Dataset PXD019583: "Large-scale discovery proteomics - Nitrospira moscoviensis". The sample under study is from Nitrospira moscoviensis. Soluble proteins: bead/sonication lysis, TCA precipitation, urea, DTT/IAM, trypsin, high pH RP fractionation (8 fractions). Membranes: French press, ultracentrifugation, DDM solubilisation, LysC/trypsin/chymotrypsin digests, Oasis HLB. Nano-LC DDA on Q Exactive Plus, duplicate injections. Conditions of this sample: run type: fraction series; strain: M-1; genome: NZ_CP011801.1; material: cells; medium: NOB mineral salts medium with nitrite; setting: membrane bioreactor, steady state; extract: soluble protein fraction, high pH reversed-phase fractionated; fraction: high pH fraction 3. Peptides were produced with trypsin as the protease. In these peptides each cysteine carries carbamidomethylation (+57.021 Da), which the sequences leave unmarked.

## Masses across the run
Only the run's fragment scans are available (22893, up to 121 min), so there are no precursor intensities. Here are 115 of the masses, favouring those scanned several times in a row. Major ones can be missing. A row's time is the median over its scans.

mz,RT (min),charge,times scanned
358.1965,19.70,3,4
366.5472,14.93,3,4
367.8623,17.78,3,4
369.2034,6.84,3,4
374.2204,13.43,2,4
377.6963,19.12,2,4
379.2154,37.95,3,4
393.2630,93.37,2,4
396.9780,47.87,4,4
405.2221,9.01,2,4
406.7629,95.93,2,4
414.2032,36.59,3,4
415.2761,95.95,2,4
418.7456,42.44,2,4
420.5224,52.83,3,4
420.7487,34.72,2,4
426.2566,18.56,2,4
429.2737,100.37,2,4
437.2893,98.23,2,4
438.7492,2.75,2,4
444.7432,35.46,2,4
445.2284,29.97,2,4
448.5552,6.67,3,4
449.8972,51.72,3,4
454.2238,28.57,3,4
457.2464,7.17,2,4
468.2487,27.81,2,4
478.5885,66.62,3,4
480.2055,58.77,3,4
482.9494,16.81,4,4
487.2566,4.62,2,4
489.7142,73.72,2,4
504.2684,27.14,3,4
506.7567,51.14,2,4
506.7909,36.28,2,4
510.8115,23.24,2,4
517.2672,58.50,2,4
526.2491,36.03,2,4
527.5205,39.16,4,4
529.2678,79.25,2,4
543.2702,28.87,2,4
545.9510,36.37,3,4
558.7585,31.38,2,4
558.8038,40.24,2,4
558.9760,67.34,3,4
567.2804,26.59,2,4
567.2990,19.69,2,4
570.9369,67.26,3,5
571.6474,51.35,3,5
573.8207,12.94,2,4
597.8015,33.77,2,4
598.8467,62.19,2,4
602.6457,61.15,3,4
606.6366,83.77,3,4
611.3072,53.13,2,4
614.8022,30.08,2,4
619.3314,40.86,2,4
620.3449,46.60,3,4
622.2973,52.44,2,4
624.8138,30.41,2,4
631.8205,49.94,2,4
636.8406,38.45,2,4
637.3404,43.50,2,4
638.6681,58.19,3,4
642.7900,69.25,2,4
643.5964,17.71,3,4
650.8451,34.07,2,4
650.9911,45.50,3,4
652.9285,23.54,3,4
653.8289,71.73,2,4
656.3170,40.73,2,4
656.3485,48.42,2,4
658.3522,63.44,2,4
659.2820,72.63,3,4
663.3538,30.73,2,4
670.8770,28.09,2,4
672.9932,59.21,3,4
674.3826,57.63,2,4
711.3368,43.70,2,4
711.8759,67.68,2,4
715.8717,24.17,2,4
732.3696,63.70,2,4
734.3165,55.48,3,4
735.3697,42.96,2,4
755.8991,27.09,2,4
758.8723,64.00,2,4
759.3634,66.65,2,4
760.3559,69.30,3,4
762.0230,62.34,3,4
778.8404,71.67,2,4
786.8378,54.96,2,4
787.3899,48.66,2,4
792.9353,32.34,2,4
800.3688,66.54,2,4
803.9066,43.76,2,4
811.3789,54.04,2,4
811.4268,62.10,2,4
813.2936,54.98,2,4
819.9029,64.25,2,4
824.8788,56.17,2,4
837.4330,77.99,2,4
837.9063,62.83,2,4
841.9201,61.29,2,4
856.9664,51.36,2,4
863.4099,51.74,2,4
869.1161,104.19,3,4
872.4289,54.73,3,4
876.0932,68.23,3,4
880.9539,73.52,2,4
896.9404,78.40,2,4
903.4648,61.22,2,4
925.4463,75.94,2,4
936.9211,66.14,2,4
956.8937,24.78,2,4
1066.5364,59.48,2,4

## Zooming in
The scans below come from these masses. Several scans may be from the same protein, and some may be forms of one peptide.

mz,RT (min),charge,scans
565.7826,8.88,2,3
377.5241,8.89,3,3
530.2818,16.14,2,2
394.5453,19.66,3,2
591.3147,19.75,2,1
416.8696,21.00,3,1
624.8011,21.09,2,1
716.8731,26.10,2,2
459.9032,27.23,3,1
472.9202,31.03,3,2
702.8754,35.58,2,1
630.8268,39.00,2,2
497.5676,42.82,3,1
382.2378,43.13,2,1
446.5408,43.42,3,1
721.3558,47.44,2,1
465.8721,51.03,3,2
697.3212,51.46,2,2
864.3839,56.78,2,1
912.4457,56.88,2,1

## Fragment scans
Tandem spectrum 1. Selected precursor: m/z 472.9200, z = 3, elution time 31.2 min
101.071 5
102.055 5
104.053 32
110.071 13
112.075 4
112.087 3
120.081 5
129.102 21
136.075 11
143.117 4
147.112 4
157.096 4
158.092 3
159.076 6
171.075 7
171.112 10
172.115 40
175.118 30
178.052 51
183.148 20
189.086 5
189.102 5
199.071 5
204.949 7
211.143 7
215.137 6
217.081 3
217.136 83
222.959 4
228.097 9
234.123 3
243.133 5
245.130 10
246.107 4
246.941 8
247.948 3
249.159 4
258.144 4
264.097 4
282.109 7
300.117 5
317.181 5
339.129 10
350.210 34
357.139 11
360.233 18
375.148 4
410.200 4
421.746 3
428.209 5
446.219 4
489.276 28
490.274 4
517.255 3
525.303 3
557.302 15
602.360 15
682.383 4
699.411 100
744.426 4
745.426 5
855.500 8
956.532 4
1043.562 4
Proposed peptides:
1. MIESTGVPIEGKR (prob. 99%)
Fragment matches: y6 699.411 | a2 217.136 | y6^2+ 350.210 | immonium M 104.053 | y1 175.118 | y4 489.276 | int. GV-CO 129.102 | int. PI-CO 183.148 | y3 360.233 | y5 602.360 | b2 245.130 | int. STG-H2O 228.097 | y8 855.500 | int. ST-H2O 171.075 | int. PI 211.143 | int. IE-CO 215.137 | int. TG 159.076 | immonium E 102.055 | int. IE 243.133 | int. ST 189.086 | int. ES-H2O 199.071 | y6-NH3 682.383 | int. GV 157.096 | int. STG 246.107 | int. ESTG 375.148 | int. TGV 258.144 | int. ES 217.081 | y1-NH3 158.092 | immonium R-NH3 112.087 | int. PIEGK 525.303

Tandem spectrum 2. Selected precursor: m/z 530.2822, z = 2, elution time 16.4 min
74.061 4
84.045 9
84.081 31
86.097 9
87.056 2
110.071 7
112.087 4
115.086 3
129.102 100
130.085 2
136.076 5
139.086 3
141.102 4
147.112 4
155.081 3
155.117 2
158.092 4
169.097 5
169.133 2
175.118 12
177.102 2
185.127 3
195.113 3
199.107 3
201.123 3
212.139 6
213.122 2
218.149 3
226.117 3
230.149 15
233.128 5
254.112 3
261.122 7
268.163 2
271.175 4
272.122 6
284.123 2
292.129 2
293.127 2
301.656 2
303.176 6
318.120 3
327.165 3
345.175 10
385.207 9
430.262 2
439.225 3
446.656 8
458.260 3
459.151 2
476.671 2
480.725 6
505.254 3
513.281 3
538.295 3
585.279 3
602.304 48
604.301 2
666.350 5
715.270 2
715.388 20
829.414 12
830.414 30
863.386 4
Proposed peptides:
1. TKDLPAVCR (prob. 99%)
Fragment matches: y5 602.304 | immonium K-NH3 84.081 | y7 830.414 | y6 715.388 | b2 230.149 | y1 175.118 | b3 345.175 | immonium L/I 86.097 | b2-H2O 212.139 | a1 74.061 | y1-NH3 158.092 | immonium R-NH3 112.087 | y5-NH3 585.279 | b3-H2O 327.165 | y4 505.254 | b4 458.260 | y2-NH3 318.120 | a4 430.262 | y5^2+ 301.656 | int. PAV 268.163 | b2-NH3 213.122

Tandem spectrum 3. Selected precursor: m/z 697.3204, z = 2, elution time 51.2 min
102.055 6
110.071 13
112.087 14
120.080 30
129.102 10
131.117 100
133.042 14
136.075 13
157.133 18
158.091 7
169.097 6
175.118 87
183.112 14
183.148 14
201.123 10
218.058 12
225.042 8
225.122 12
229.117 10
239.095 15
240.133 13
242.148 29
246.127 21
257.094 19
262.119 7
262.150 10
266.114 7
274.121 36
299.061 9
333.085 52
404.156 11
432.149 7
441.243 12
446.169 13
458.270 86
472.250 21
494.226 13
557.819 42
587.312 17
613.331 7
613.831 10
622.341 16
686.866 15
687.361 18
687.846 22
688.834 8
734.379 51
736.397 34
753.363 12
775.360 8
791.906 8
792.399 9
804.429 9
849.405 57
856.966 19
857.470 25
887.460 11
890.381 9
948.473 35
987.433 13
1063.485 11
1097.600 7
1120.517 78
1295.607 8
Proposed peptides:
1. LCGDVDFEPVSR (prob. 99%)
Fragment matches: y1 175.118 | y4 458.270 | y10 1120.517 | y7 849.405 | int. CGD 333.085 | y6 734.379 | b2 274.121 | y8 948.473 | immonium F 120.080 | a2 246.127 | y5 587.312 | immonium C(cam) 133.042 | immonium R-NH3 112.087 | b4 446.169 | int. CG 218.058 | y4-NH3 441.243 | y2 262.150 | y1-NH3 158.091 | int. CGDV 432.149 | immonium E 102.055

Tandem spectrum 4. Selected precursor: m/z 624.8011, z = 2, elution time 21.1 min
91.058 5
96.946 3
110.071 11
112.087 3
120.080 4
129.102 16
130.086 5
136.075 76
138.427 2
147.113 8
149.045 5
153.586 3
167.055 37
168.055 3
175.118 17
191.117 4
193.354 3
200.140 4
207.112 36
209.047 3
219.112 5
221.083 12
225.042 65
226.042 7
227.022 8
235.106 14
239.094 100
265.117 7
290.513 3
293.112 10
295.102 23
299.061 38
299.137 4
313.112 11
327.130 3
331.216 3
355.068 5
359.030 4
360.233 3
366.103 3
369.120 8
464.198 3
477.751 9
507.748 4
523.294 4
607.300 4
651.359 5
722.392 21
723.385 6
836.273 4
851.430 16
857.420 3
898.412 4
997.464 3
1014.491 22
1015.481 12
Proposed peptides:
1. AYYEAQYGKR (prob. 99%)
Fragment matches: immonium Y 136.075 | a2 207.112 | y8 1014.491 | y6 722.392 | y1 175.118 | y7 851.430 | b2 235.106 | y5 651.359 | y4 523.294 | y8^2+ 507.748 | y3 360.233 | immonium R-NH3 112.087 | y8-NH3 997.464

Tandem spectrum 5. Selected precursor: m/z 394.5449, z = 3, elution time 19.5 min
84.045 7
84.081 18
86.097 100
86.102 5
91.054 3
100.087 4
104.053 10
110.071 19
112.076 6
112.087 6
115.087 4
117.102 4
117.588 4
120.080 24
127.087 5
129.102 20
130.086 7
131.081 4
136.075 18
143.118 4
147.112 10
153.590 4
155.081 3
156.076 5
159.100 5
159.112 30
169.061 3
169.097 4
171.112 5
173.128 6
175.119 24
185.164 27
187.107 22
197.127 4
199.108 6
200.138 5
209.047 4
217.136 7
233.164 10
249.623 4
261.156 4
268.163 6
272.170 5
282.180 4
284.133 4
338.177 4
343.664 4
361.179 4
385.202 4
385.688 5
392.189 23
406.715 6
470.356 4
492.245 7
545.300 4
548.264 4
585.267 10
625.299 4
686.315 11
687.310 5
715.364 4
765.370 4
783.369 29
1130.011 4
Proposed peptides:
1. VSVLPTSHGER (prob. 99%)
Fragment matches: immonium L/I 86.097 | a2 159.112 | y7 783.369 | y1 175.119 | y7^2+ 392.189 | b2 187.107 | immonium H 110.071 | y6 686.315 | y5 585.267 | immonium E-H2O 84.045 | b3-H2O 268.163 | immonium R-NH3 112.087 | int. PT 199.108 | int. PT-CO 171.112 | y3 361.179 | y6^2+ 343.664 | b2-H2O 169.097 | y5-H2O^2+ 284.133 | y4^2+ 249.623 | y7-H2O 765.370

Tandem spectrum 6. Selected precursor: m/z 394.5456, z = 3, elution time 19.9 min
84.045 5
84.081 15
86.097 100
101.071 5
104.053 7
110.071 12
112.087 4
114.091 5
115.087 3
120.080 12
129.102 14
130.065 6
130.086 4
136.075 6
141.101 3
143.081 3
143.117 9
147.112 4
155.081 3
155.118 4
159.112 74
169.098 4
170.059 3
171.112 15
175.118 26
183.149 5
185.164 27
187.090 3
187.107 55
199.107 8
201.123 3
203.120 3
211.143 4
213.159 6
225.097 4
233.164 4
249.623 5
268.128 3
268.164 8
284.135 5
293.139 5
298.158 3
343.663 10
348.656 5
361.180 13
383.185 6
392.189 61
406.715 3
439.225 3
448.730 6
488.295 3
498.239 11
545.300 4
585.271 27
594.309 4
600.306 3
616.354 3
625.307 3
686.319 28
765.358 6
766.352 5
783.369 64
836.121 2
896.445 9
Same precursor as scan 5 and at about the same time. The peaks in common include scan 5's y1, y3, y4^2+, y5, y6, y6^2+, y7 and y7^2+.
Proposed peptides:
1. VSVLPTSHGER (prob. 99%)
Fragment matches: immonium L/I 86.097 | a2 159.112 | y7 783.369 | y7^2+ 392.189 | b2 187.107 | y6 686.319 | y5 585.271 | int. VL-CO 185.164 | y1 175.118 | int. PT-CO 171.112 | y3 361.180 | immonium H 110.071 | y4 498.239 | y6^2+ 343.663 | b3-H2O 268.164 | int. PT 199.107 | y7-H2O^2+ 383.185 | y8^2+ 448.730 | int. VL 213.159 | y7-H2O 765.358 | y5-H2O^2+ 284.135 | y5^2+ 293.139 | immonium E-H2O 84.045 | y4^2+ 249.623 | int. LP-CO 183.149 | immonium R-NH3 112.087 | b2-H2O 169.098 | int. LP 211.143 | int. SH 225.097

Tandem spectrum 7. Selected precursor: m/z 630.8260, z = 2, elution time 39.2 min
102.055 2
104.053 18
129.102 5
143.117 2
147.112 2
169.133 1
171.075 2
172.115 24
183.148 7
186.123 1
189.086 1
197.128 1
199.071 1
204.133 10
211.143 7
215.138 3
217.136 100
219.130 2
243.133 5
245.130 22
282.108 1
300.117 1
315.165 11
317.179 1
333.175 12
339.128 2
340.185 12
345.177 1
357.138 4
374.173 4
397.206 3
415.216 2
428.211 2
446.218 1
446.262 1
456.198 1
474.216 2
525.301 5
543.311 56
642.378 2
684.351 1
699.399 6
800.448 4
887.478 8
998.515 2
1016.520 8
Relative to scan 1, the neutral mass is about 156.10 Da lighter. Shared peaks include that scan's b2. Moved by the same mass: that scan's y3 to 204.133 (y2 here), y4 to 333.175 (y3 here), y5 to 446.262 (y4 here), y6 to 543.311 (y5 here), y8 to 699.399 (y7 here).
Proposed peptides:
1. MIESTGVPIEGK (prob. 99%)
Fragment matches: a2 217.136 | y5 543.311 | b2 245.130 | immonium M 104.053 | y3 333.175 | int. PIE 340.185 | y3-H2O 315.165 | y2 204.133 | y10 1016.520 | y9 887.478 | int. PI 211.143 | int. PI-CO 183.148 | y7 699.399 | y1-H2O 129.102 | int. IE 243.133 | y5-H2O 525.301 | b3 374.173 | y8 800.448 | int. PIEG 397.206 | int. IE-CO 215.138 | immonium E 102.055 | y1 147.112 | y10-H2O 998.515 | y6 642.378 | int. ST-H2O 171.075 | y2-H2O 186.123 | y4 446.262 | int. VP 197.128 | int. ST 189.086 | int. STGV 345.177 | int. VP-CO 169.133

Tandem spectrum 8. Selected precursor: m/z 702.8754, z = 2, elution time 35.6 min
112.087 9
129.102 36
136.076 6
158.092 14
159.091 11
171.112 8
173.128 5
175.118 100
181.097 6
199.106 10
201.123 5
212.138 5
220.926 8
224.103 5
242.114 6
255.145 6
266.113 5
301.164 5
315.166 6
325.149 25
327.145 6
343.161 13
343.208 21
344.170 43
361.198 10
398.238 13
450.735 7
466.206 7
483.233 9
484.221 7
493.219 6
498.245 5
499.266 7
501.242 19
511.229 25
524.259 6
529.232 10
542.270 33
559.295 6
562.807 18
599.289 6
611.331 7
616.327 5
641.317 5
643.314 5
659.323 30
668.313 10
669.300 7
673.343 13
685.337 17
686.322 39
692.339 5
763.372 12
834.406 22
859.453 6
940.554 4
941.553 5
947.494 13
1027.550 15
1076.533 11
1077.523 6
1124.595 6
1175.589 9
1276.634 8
Proposed peptides:
1. KTVEIAAYADAPR (prob. 99%)
Fragment matches: y1 175.118 | y8 834.406 | y3 343.208 | y1-NH3 158.092 | y9 947.494 | y7 763.372 | y10 1076.533 | immonium R-NH3 112.087 | y11 1175.589 | y12 1276.634 | immonium Y 136.076 | y2-NH3 255.145 | b8-NH3 859.453 | y6 692.339 | b2-H2O 212.138

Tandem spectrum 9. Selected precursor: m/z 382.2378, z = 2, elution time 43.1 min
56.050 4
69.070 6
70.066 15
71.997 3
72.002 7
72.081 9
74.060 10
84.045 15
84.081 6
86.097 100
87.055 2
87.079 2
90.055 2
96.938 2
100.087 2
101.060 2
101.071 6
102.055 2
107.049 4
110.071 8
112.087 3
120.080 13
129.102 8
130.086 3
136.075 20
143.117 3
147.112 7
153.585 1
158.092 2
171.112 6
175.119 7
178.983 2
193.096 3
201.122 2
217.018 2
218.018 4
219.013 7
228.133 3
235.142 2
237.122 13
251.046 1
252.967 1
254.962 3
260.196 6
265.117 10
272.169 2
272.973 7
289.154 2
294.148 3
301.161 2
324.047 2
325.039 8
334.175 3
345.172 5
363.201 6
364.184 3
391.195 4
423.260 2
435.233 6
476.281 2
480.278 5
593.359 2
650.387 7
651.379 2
Proposed peptides:
1. IGLGYLK (prob. 99%)
Fragment matches: immonium L/I 86.097 | immonium Y 136.075 | y1-H2O 129.102 | y1 147.112 | y6 650.387 | immonium K-NH3 84.081 | y2 260.196 | b2 171.112 | y4 480.278 | int. GLGY 391.195 | int. GLG 228.133 | y1-NH3 130.086 | a2 143.117 | int. LGY 334.175 | y5 593.359 | y3 423.260

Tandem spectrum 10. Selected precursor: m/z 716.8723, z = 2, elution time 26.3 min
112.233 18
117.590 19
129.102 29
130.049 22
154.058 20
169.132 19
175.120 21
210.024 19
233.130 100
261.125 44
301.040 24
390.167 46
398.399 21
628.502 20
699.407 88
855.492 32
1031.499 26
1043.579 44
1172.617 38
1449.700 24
Relative to scan 1, this peptide measures about 15.99 Da heavier. The peaks in common include scan 1's y1, y6 and y8. Moved by the same mass: that scan's b2 to 261.125.
Proposed peptides:
1. M(ox)IESTGVPIEGKR (prob. 90%)
Fragment matches: a2 233.130 | y6 699.407 | b3 390.167 | b2 261.125 | y10 1043.579 | y11 1172.617 | y8 855.492 | y1 175.120

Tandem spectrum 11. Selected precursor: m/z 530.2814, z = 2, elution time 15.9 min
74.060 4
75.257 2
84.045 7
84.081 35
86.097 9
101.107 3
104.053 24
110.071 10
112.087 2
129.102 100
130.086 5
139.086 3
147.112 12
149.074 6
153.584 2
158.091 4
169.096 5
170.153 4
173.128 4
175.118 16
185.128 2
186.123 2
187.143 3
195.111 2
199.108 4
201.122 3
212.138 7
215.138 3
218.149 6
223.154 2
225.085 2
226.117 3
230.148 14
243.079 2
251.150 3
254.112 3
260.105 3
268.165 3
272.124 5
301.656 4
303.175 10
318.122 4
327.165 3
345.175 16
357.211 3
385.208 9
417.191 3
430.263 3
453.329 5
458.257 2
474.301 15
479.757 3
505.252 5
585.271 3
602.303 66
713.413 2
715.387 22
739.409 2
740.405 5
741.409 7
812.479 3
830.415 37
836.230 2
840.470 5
Same precursor as scan 2 and at about the same time. The peaks in common include that scan's b3, b4, y1, y4, y5, y5^2+, y6 and y7.
Proposed peptides:
1. TKDLPAVCR (prob. 99%)
Fragment matches: y5 602.303 | y7 830.415 | immonium K-NH3 84.081 | y6 715.387 | y1 175.118 | b3 345.175 | b2 230.148 | immonium L/I 86.097 | b2-H2O 212.138 | y4 505.252 | y2-NH3 318.122 | y1-NH3 158.091 | a1 74.060 | y5^2+ 301.656 | b3-H2O 327.165 | y5-NH3 585.271 | int. PAV 268.165 | y8^2+ 479.757 | a4 430.263 | int. KDL 357.211 | y3-NH3 417.191 | immonium K 101.107 | immonium R-NH3 112.087 | b4 458.257

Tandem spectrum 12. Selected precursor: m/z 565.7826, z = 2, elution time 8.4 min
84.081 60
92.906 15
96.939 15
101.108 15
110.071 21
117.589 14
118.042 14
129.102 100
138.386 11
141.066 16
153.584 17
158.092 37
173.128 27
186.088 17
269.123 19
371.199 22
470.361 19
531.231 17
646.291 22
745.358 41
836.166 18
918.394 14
Proposed peptides:
1. NATVTICHSK (prob. 90%)
Fragment matches: y1-H2O 129.102 | immonium K-NH3 84.081 | y6 745.358 | a2 158.092 | y3 371.199 | immonium H 110.071 | b3-H2O 269.123 | b2 186.088 | y4 531.231 | immonium K 101.108

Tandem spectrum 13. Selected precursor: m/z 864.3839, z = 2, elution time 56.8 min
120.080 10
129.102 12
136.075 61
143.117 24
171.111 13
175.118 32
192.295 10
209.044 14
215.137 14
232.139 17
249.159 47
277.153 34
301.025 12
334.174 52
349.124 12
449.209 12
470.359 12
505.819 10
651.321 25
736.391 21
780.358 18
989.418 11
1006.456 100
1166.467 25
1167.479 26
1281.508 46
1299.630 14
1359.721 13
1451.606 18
Proposed peptides:
1. LYGIDCPEEGQAYGR (prob. 99%)
Fragment matches: y9 1006.456 | immonium Y 136.075 | b3 334.174 | a2 249.159 | y11 1281.508 | b2 277.153 | y1 175.118 | y6 651.321 | int. GI-CO 143.117 | y7 780.358 | y13 1451.606 | y2 232.139 | int. GI 171.111 | y4-NH3 449.209 | y9-NH3 989.418

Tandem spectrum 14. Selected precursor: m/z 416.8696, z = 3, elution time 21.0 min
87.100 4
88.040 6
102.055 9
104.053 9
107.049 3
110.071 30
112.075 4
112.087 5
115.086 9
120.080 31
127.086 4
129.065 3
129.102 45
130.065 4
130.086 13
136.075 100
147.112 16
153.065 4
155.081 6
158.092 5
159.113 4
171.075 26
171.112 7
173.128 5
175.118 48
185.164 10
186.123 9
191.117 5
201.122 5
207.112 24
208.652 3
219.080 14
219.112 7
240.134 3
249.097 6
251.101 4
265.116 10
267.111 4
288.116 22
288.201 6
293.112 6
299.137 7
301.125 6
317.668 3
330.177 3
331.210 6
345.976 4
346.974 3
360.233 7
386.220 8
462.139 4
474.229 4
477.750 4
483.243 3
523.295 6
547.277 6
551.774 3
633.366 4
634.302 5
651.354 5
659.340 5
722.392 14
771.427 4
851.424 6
The same neutral mass as scan 4, in a different charge state and at about the same time. The peaks in common include scan 4's y1, y3, y4, y5 and y6.
Proposed peptides:
1. AYYEAQYGKR (prob. 99%)
Fragment matches: immonium Y 136.075 | y1 175.118 | a2 207.112 | y6 722.392 | immonium E 102.055 | y3 360.233 | y4 523.295 | y1-NH3 158.092 | y5 651.354 | immonium R-NH3 112.087 | y5-NH3^2+ 317.668

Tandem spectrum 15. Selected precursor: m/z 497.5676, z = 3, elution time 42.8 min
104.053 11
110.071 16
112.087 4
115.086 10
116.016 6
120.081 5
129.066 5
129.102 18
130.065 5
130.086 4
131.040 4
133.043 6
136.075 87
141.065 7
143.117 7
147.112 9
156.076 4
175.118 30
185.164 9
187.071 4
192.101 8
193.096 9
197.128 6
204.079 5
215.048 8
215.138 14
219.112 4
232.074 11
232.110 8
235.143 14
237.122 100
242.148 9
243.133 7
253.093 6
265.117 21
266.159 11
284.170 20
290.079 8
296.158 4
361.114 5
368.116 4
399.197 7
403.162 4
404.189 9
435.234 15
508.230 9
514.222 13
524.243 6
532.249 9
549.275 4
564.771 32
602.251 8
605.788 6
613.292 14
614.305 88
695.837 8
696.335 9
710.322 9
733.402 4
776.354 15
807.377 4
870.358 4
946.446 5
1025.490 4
Proposed peptides:
1. ACELAGIYVDDHK (prob. 99%)
Fragment matches: immonium Y 136.075 | y2 284.170 | y1-H2O 129.102 | immonium H 110.071 | y6 776.354 | y5 613.292 | y4 514.222 | b2 232.074 | y2-H2O 266.159 | y12^2+ 710.322 | y1 147.112 | int. LAG 242.148 | b6 602.251 | y3 399.197 | immonium C(cam) 133.043 | b3 361.114 | y8 946.446 | a2 204.079 | y1-NH3 130.086 | int. DDH 368.116 | int. CEL 403.162

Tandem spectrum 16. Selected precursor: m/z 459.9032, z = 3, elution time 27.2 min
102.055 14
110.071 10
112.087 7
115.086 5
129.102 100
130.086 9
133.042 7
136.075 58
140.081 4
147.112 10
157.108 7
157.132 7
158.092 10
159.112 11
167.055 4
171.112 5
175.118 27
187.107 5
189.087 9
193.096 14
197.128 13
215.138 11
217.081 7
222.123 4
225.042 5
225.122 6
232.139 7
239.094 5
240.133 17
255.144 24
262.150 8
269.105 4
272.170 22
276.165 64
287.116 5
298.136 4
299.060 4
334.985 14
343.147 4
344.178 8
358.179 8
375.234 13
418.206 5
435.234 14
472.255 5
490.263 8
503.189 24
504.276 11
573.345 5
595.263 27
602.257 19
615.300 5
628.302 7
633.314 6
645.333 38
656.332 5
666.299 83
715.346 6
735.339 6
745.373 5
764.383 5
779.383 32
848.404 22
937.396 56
Proposed peptides:
1. KPYTPSAEELSR (prob. 99%)
Fragment matches: immonium Y 136.075 | y1 175.118 | immonium E 102.055 | y3 375.234 | y4 504.276 | y1-NH3 158.092 | b4 490.263 | y2 262.150 | y1-H2O 157.108 | immonium R-NH3 112.087 | y5 633.314 | b6-H2O 656.332 | b4-H2O 472.255

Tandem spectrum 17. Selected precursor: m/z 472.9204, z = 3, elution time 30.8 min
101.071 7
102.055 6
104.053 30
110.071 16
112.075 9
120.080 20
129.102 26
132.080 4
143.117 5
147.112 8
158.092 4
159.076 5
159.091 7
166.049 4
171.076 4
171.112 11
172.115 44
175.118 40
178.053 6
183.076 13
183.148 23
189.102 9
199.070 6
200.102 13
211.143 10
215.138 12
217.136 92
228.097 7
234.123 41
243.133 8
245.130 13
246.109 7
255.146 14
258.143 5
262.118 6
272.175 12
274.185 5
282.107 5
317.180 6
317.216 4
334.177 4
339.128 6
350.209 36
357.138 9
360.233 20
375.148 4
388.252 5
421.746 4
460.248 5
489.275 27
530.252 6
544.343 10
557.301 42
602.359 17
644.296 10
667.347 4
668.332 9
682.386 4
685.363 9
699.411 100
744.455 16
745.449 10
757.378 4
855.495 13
Same precursor as scan 1 and at about the same time. The peaks in common include scan 1's b2, y1, y3, y4, y5, y6, y6^2+ and y8.
Proposed peptides:
1. MIESTGVPIEGKR (prob. 99%)
Fragment matches: y6 699.411 | a2 217.136 | y1 175.118 | y6^2+ 350.209 | immonium M 104.053 | y4 489.275 | int. PI-CO 183.148 | y3 360.233 | y5 602.359 | b2 245.130 | y8 855.495 | int. IE-CO 215.138 | int. PI 211.143 | int. IE 243.133 | int. STG-H2O 228.097 | int. STG 246.109 | immonium E 102.055 | int. TGV 258.143 | int. TG 159.076 | y1-NH3 158.092 | int. ESTG 375.148 | y6-NH3 682.386

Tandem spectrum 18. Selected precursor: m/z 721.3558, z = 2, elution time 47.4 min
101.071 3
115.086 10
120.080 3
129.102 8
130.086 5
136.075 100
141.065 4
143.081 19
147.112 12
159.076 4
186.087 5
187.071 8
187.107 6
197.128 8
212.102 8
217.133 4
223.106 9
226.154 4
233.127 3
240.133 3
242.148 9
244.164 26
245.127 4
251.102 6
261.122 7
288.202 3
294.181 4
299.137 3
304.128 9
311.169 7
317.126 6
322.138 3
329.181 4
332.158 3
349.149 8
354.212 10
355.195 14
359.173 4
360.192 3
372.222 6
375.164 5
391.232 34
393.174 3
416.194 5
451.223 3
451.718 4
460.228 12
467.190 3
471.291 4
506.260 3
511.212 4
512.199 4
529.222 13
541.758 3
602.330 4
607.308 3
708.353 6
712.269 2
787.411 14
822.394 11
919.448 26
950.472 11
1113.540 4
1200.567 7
Proposed peptides:
1. AAVSYYGQMVQPK (prob. 99%)
Fragment matches: immonium Y 136.075 | y2 244.164 | b2 143.081 | y7 787.411 | y3-NH3 355.195 | y1 147.112 | y8 950.472 | y3-H2O 354.212 | a2 115.086 | b3 242.148 | int. SY-CO 223.106 | int. YGQ 349.149 | y1-H2O 129.102 | b4-H2O 311.169 | y10 1200.567 | y3 372.222 | int. SY 251.102 | int. VS 187.107 | int. GQM 317.126 | y1-NH3 130.086 | int. GQ 186.087 | int. GQMV 416.194 | y5 602.330 | y4 471.291 | y2-H2O 226.154 | b4 329.181 | int. QMV 359.173 | y9 1113.540 | immonium Q 101.071

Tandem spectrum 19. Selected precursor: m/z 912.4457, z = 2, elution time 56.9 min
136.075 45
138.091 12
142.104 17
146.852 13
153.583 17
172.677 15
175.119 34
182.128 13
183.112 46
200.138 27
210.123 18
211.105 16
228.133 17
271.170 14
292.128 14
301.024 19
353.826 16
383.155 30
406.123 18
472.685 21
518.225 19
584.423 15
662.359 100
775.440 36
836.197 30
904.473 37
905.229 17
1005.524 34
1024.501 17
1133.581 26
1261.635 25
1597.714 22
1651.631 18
Proposed peptides:
1. QVDGYQQTELPYQVR (prob. 99%)
Fragment matches: y5 662.359 | immonium Y 136.075 | y7 904.473 | y6 775.440 | y1 175.119 | y8 1005.524 | b4-NH3 383.155 | a2 200.138 | y9 1133.581 | y10 1261.635 | b2-H2O 210.123 | b2 228.133 | b2-NH3 211.105 | int. YQ 292.128

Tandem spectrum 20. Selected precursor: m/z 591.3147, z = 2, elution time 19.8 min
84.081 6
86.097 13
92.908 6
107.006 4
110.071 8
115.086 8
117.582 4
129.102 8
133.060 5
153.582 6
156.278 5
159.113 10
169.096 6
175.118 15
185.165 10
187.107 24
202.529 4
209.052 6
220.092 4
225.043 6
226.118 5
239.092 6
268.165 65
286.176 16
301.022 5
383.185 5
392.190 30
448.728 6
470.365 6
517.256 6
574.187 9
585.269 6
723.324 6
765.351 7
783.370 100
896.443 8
Same neutral mass as scan 6, at another charge and at about the same time. Recurring here: scan 6's b2, y1, y5, y7, y7^2+ and y8^2+.
Proposed peptides:
1. VSVLPTSHGER (prob. 99%)
Fragment matches: y7 783.370 | b3-H2O 268.165 | y7^2+ 392.190 | b2 187.107 | b3 286.176 | y1 175.118 | immonium L/I 86.097 | a2 159.113 | y8 896.443 | immonium H 110.071 | y7-H2O 765.351 | b2-H2O 169.096 | y8^2+ 448.728 | y5 585.269 | y7-H2O^2+ 383.185

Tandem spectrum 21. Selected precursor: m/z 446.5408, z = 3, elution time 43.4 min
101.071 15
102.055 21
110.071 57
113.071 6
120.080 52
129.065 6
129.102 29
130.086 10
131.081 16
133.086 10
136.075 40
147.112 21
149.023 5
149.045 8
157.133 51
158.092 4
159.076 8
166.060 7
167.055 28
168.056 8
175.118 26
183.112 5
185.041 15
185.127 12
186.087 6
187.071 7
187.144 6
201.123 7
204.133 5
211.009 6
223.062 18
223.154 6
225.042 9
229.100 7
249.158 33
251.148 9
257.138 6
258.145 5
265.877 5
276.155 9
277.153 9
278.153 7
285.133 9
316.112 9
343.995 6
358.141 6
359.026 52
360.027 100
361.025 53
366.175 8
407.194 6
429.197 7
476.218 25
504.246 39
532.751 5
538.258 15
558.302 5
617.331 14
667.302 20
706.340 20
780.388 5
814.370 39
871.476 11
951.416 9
Proposed peptides:
1. ASDIHFESFER (prob. 99%)
Fragment matches: immonium H 110.071 | immonium F 120.080 | y6 814.370 | y1 175.118 | y7^2+ 476.218 | immonium E 102.055 | y5 667.302 | a2 131.081 | y4 538.258 | b2 159.076 | int. DIH 366.175 | y1-NH3 158.092

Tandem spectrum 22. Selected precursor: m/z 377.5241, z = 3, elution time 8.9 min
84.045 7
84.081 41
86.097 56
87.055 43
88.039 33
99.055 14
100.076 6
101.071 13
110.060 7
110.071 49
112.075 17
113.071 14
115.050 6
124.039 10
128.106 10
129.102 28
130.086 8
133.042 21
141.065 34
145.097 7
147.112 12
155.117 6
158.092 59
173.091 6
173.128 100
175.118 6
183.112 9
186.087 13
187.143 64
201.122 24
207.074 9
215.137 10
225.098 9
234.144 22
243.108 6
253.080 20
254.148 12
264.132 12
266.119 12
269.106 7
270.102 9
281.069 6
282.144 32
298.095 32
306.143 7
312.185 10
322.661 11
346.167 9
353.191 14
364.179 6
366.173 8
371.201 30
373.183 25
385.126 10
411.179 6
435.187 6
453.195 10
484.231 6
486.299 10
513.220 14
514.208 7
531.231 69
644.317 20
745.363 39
The same neutral mass as scan 12, in a different charge state and at about the same time. Shared peaks include that scan's b2, y3, y4 and y6.
Proposed peptides:
1. NATVTICHSK (prob. 99%)
Fragment matches: int. TV-CO 173.128 | y4 531.231 | int. TI-CO 187.143 | a2 158.092 | immonium L/I 86.097 | immonium H 110.071 | a1 87.055 | immonium K-NH3 84.081 | y6 745.363 | int. CH 298.095 | y3 371.201 | y1-H2O 129.102 | y6^2+ 373.183 | int. TV 201.122 | y2 234.144 | immonium C(cam) 133.042 | y5 644.317 | y3-H2O 353.191 | y4-H2O 513.220 | b2 186.087 | y4^2+ 266.119 | y1 147.112 | y5^2+ 322.661 | int. CHS 385.126 | int. TI 215.137 | int. CH-CO 270.102 | int. TV-H2O 183.112 | int. HS 225.098 | y1-NH3 130.086 | y4-NH3 514.208 | int. AT-CO 145.097 | int. ICH 411.179 | y6-H2O^2+ 364.179 | int. AT 173.091

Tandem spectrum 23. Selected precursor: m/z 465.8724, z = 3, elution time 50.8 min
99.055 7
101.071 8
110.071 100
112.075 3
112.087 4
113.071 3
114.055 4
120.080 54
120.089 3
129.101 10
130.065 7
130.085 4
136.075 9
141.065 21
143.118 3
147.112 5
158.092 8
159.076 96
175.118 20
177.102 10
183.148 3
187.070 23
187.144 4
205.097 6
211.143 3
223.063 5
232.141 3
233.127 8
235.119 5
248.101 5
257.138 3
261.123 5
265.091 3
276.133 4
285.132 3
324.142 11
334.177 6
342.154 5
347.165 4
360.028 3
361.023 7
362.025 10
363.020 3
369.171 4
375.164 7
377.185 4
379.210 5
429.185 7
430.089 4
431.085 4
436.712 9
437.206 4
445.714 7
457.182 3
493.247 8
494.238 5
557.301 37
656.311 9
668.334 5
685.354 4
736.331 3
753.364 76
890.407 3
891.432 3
Proposed peptides:
1. DADGFHPYNFGR (prob. 99%)
Fragment matches: immonium H 110.071 | a2 159.076 | y6 753.364 | immonium F 120.080 | b2 187.070 | y1 175.118 | int. GF-CO 177.102 | y5 656.311 | immonium Y 136.075 | int. PY-CO 233.127 | y4 493.247 | y1-NH3 158.092 | y7^2+ 445.714 | int. PYN 375.164 | int. GF 205.097 | int. GFH 342.154 | int. PY 261.123 | int. HP 235.119 | y3 379.210 | y6^2+ 377.185 | immonium R-NH3 112.087 | y7-NH3^2+ 437.206 | y6-NH3 736.331 | int. FH 285.132 | int. DGFH 457.182 | int. FH-CO 257.138 | y2 232.141

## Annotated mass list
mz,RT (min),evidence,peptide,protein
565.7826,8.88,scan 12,NATVTICHSK,folD
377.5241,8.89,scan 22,NATVTICHSK,folD
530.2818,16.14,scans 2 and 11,TKDLPAVCR,folD
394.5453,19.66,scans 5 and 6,VSVLPTSHGER,gspE
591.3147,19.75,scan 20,VSVLPTSHGER,gspE
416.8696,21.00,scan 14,AYYEAQYGKR,rmlB
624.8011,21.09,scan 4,AYYEAQYGKR,rmlB
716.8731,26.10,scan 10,M(ox)IESTGVPIEGKR,folD
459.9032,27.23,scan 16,KPYTPSAEELSR,gspE
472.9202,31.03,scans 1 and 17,MIESTGVPIEGKR,folD
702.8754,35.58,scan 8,KTVEIAAYADAPR,Putative Carboxymethylenebutenolidase (A0A0K2GDG4)
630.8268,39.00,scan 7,MIESTGVPIEGK,folD
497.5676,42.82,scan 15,ACELAGIYVDDHK,folD
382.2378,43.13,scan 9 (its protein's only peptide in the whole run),IGLGYLK,Uncharacterized protein (A0A0K2GF44) (rests on one peptide)
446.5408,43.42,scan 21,ASDIHFESFER,gspE
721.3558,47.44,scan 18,AAVSYYGQMVQPK,Putative Carboxymethylenebutenolidase (A0A0K2GDG4)
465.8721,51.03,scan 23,DADGFHPYNFGR,folD
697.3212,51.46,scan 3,LCGDVDFEPVSR,folD
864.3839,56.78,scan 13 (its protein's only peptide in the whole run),LYGIDCPEEGQAYGR,Putative Micrococcal nuclease-like nuclease (A0A0K2GCN5) (rests on one peptide)
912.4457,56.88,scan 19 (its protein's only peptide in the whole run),QVDGYQQTELPYQVR,scpA (rests on one peptide)

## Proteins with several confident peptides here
- Scans 1, 2, 3, 7, 10, 11, 12, 15, 17, 22 and 23: 7 peptides of Bifunctional protein FolD (folD, A0A0K2G8C4). These scans cover residues 57-69, 119-130, 149-161, 183-201 and 240-251 of its 286 residues.
- Scans 5, 6, 16, 20 and 21: 3 peptides of protein-secreting ATPase (gspE, A0A0K2GD48). These scans cover residues 241-251, 313-323 and 504-515 of its 609 residues.
- Scans 8 and 18: 2 peptides of Putative Carboxymethylenebutenolidase (NITMOv2_2241, A0A0K2GDG4). These scans cover residues 170-182 and 220-232 of its 266 residues.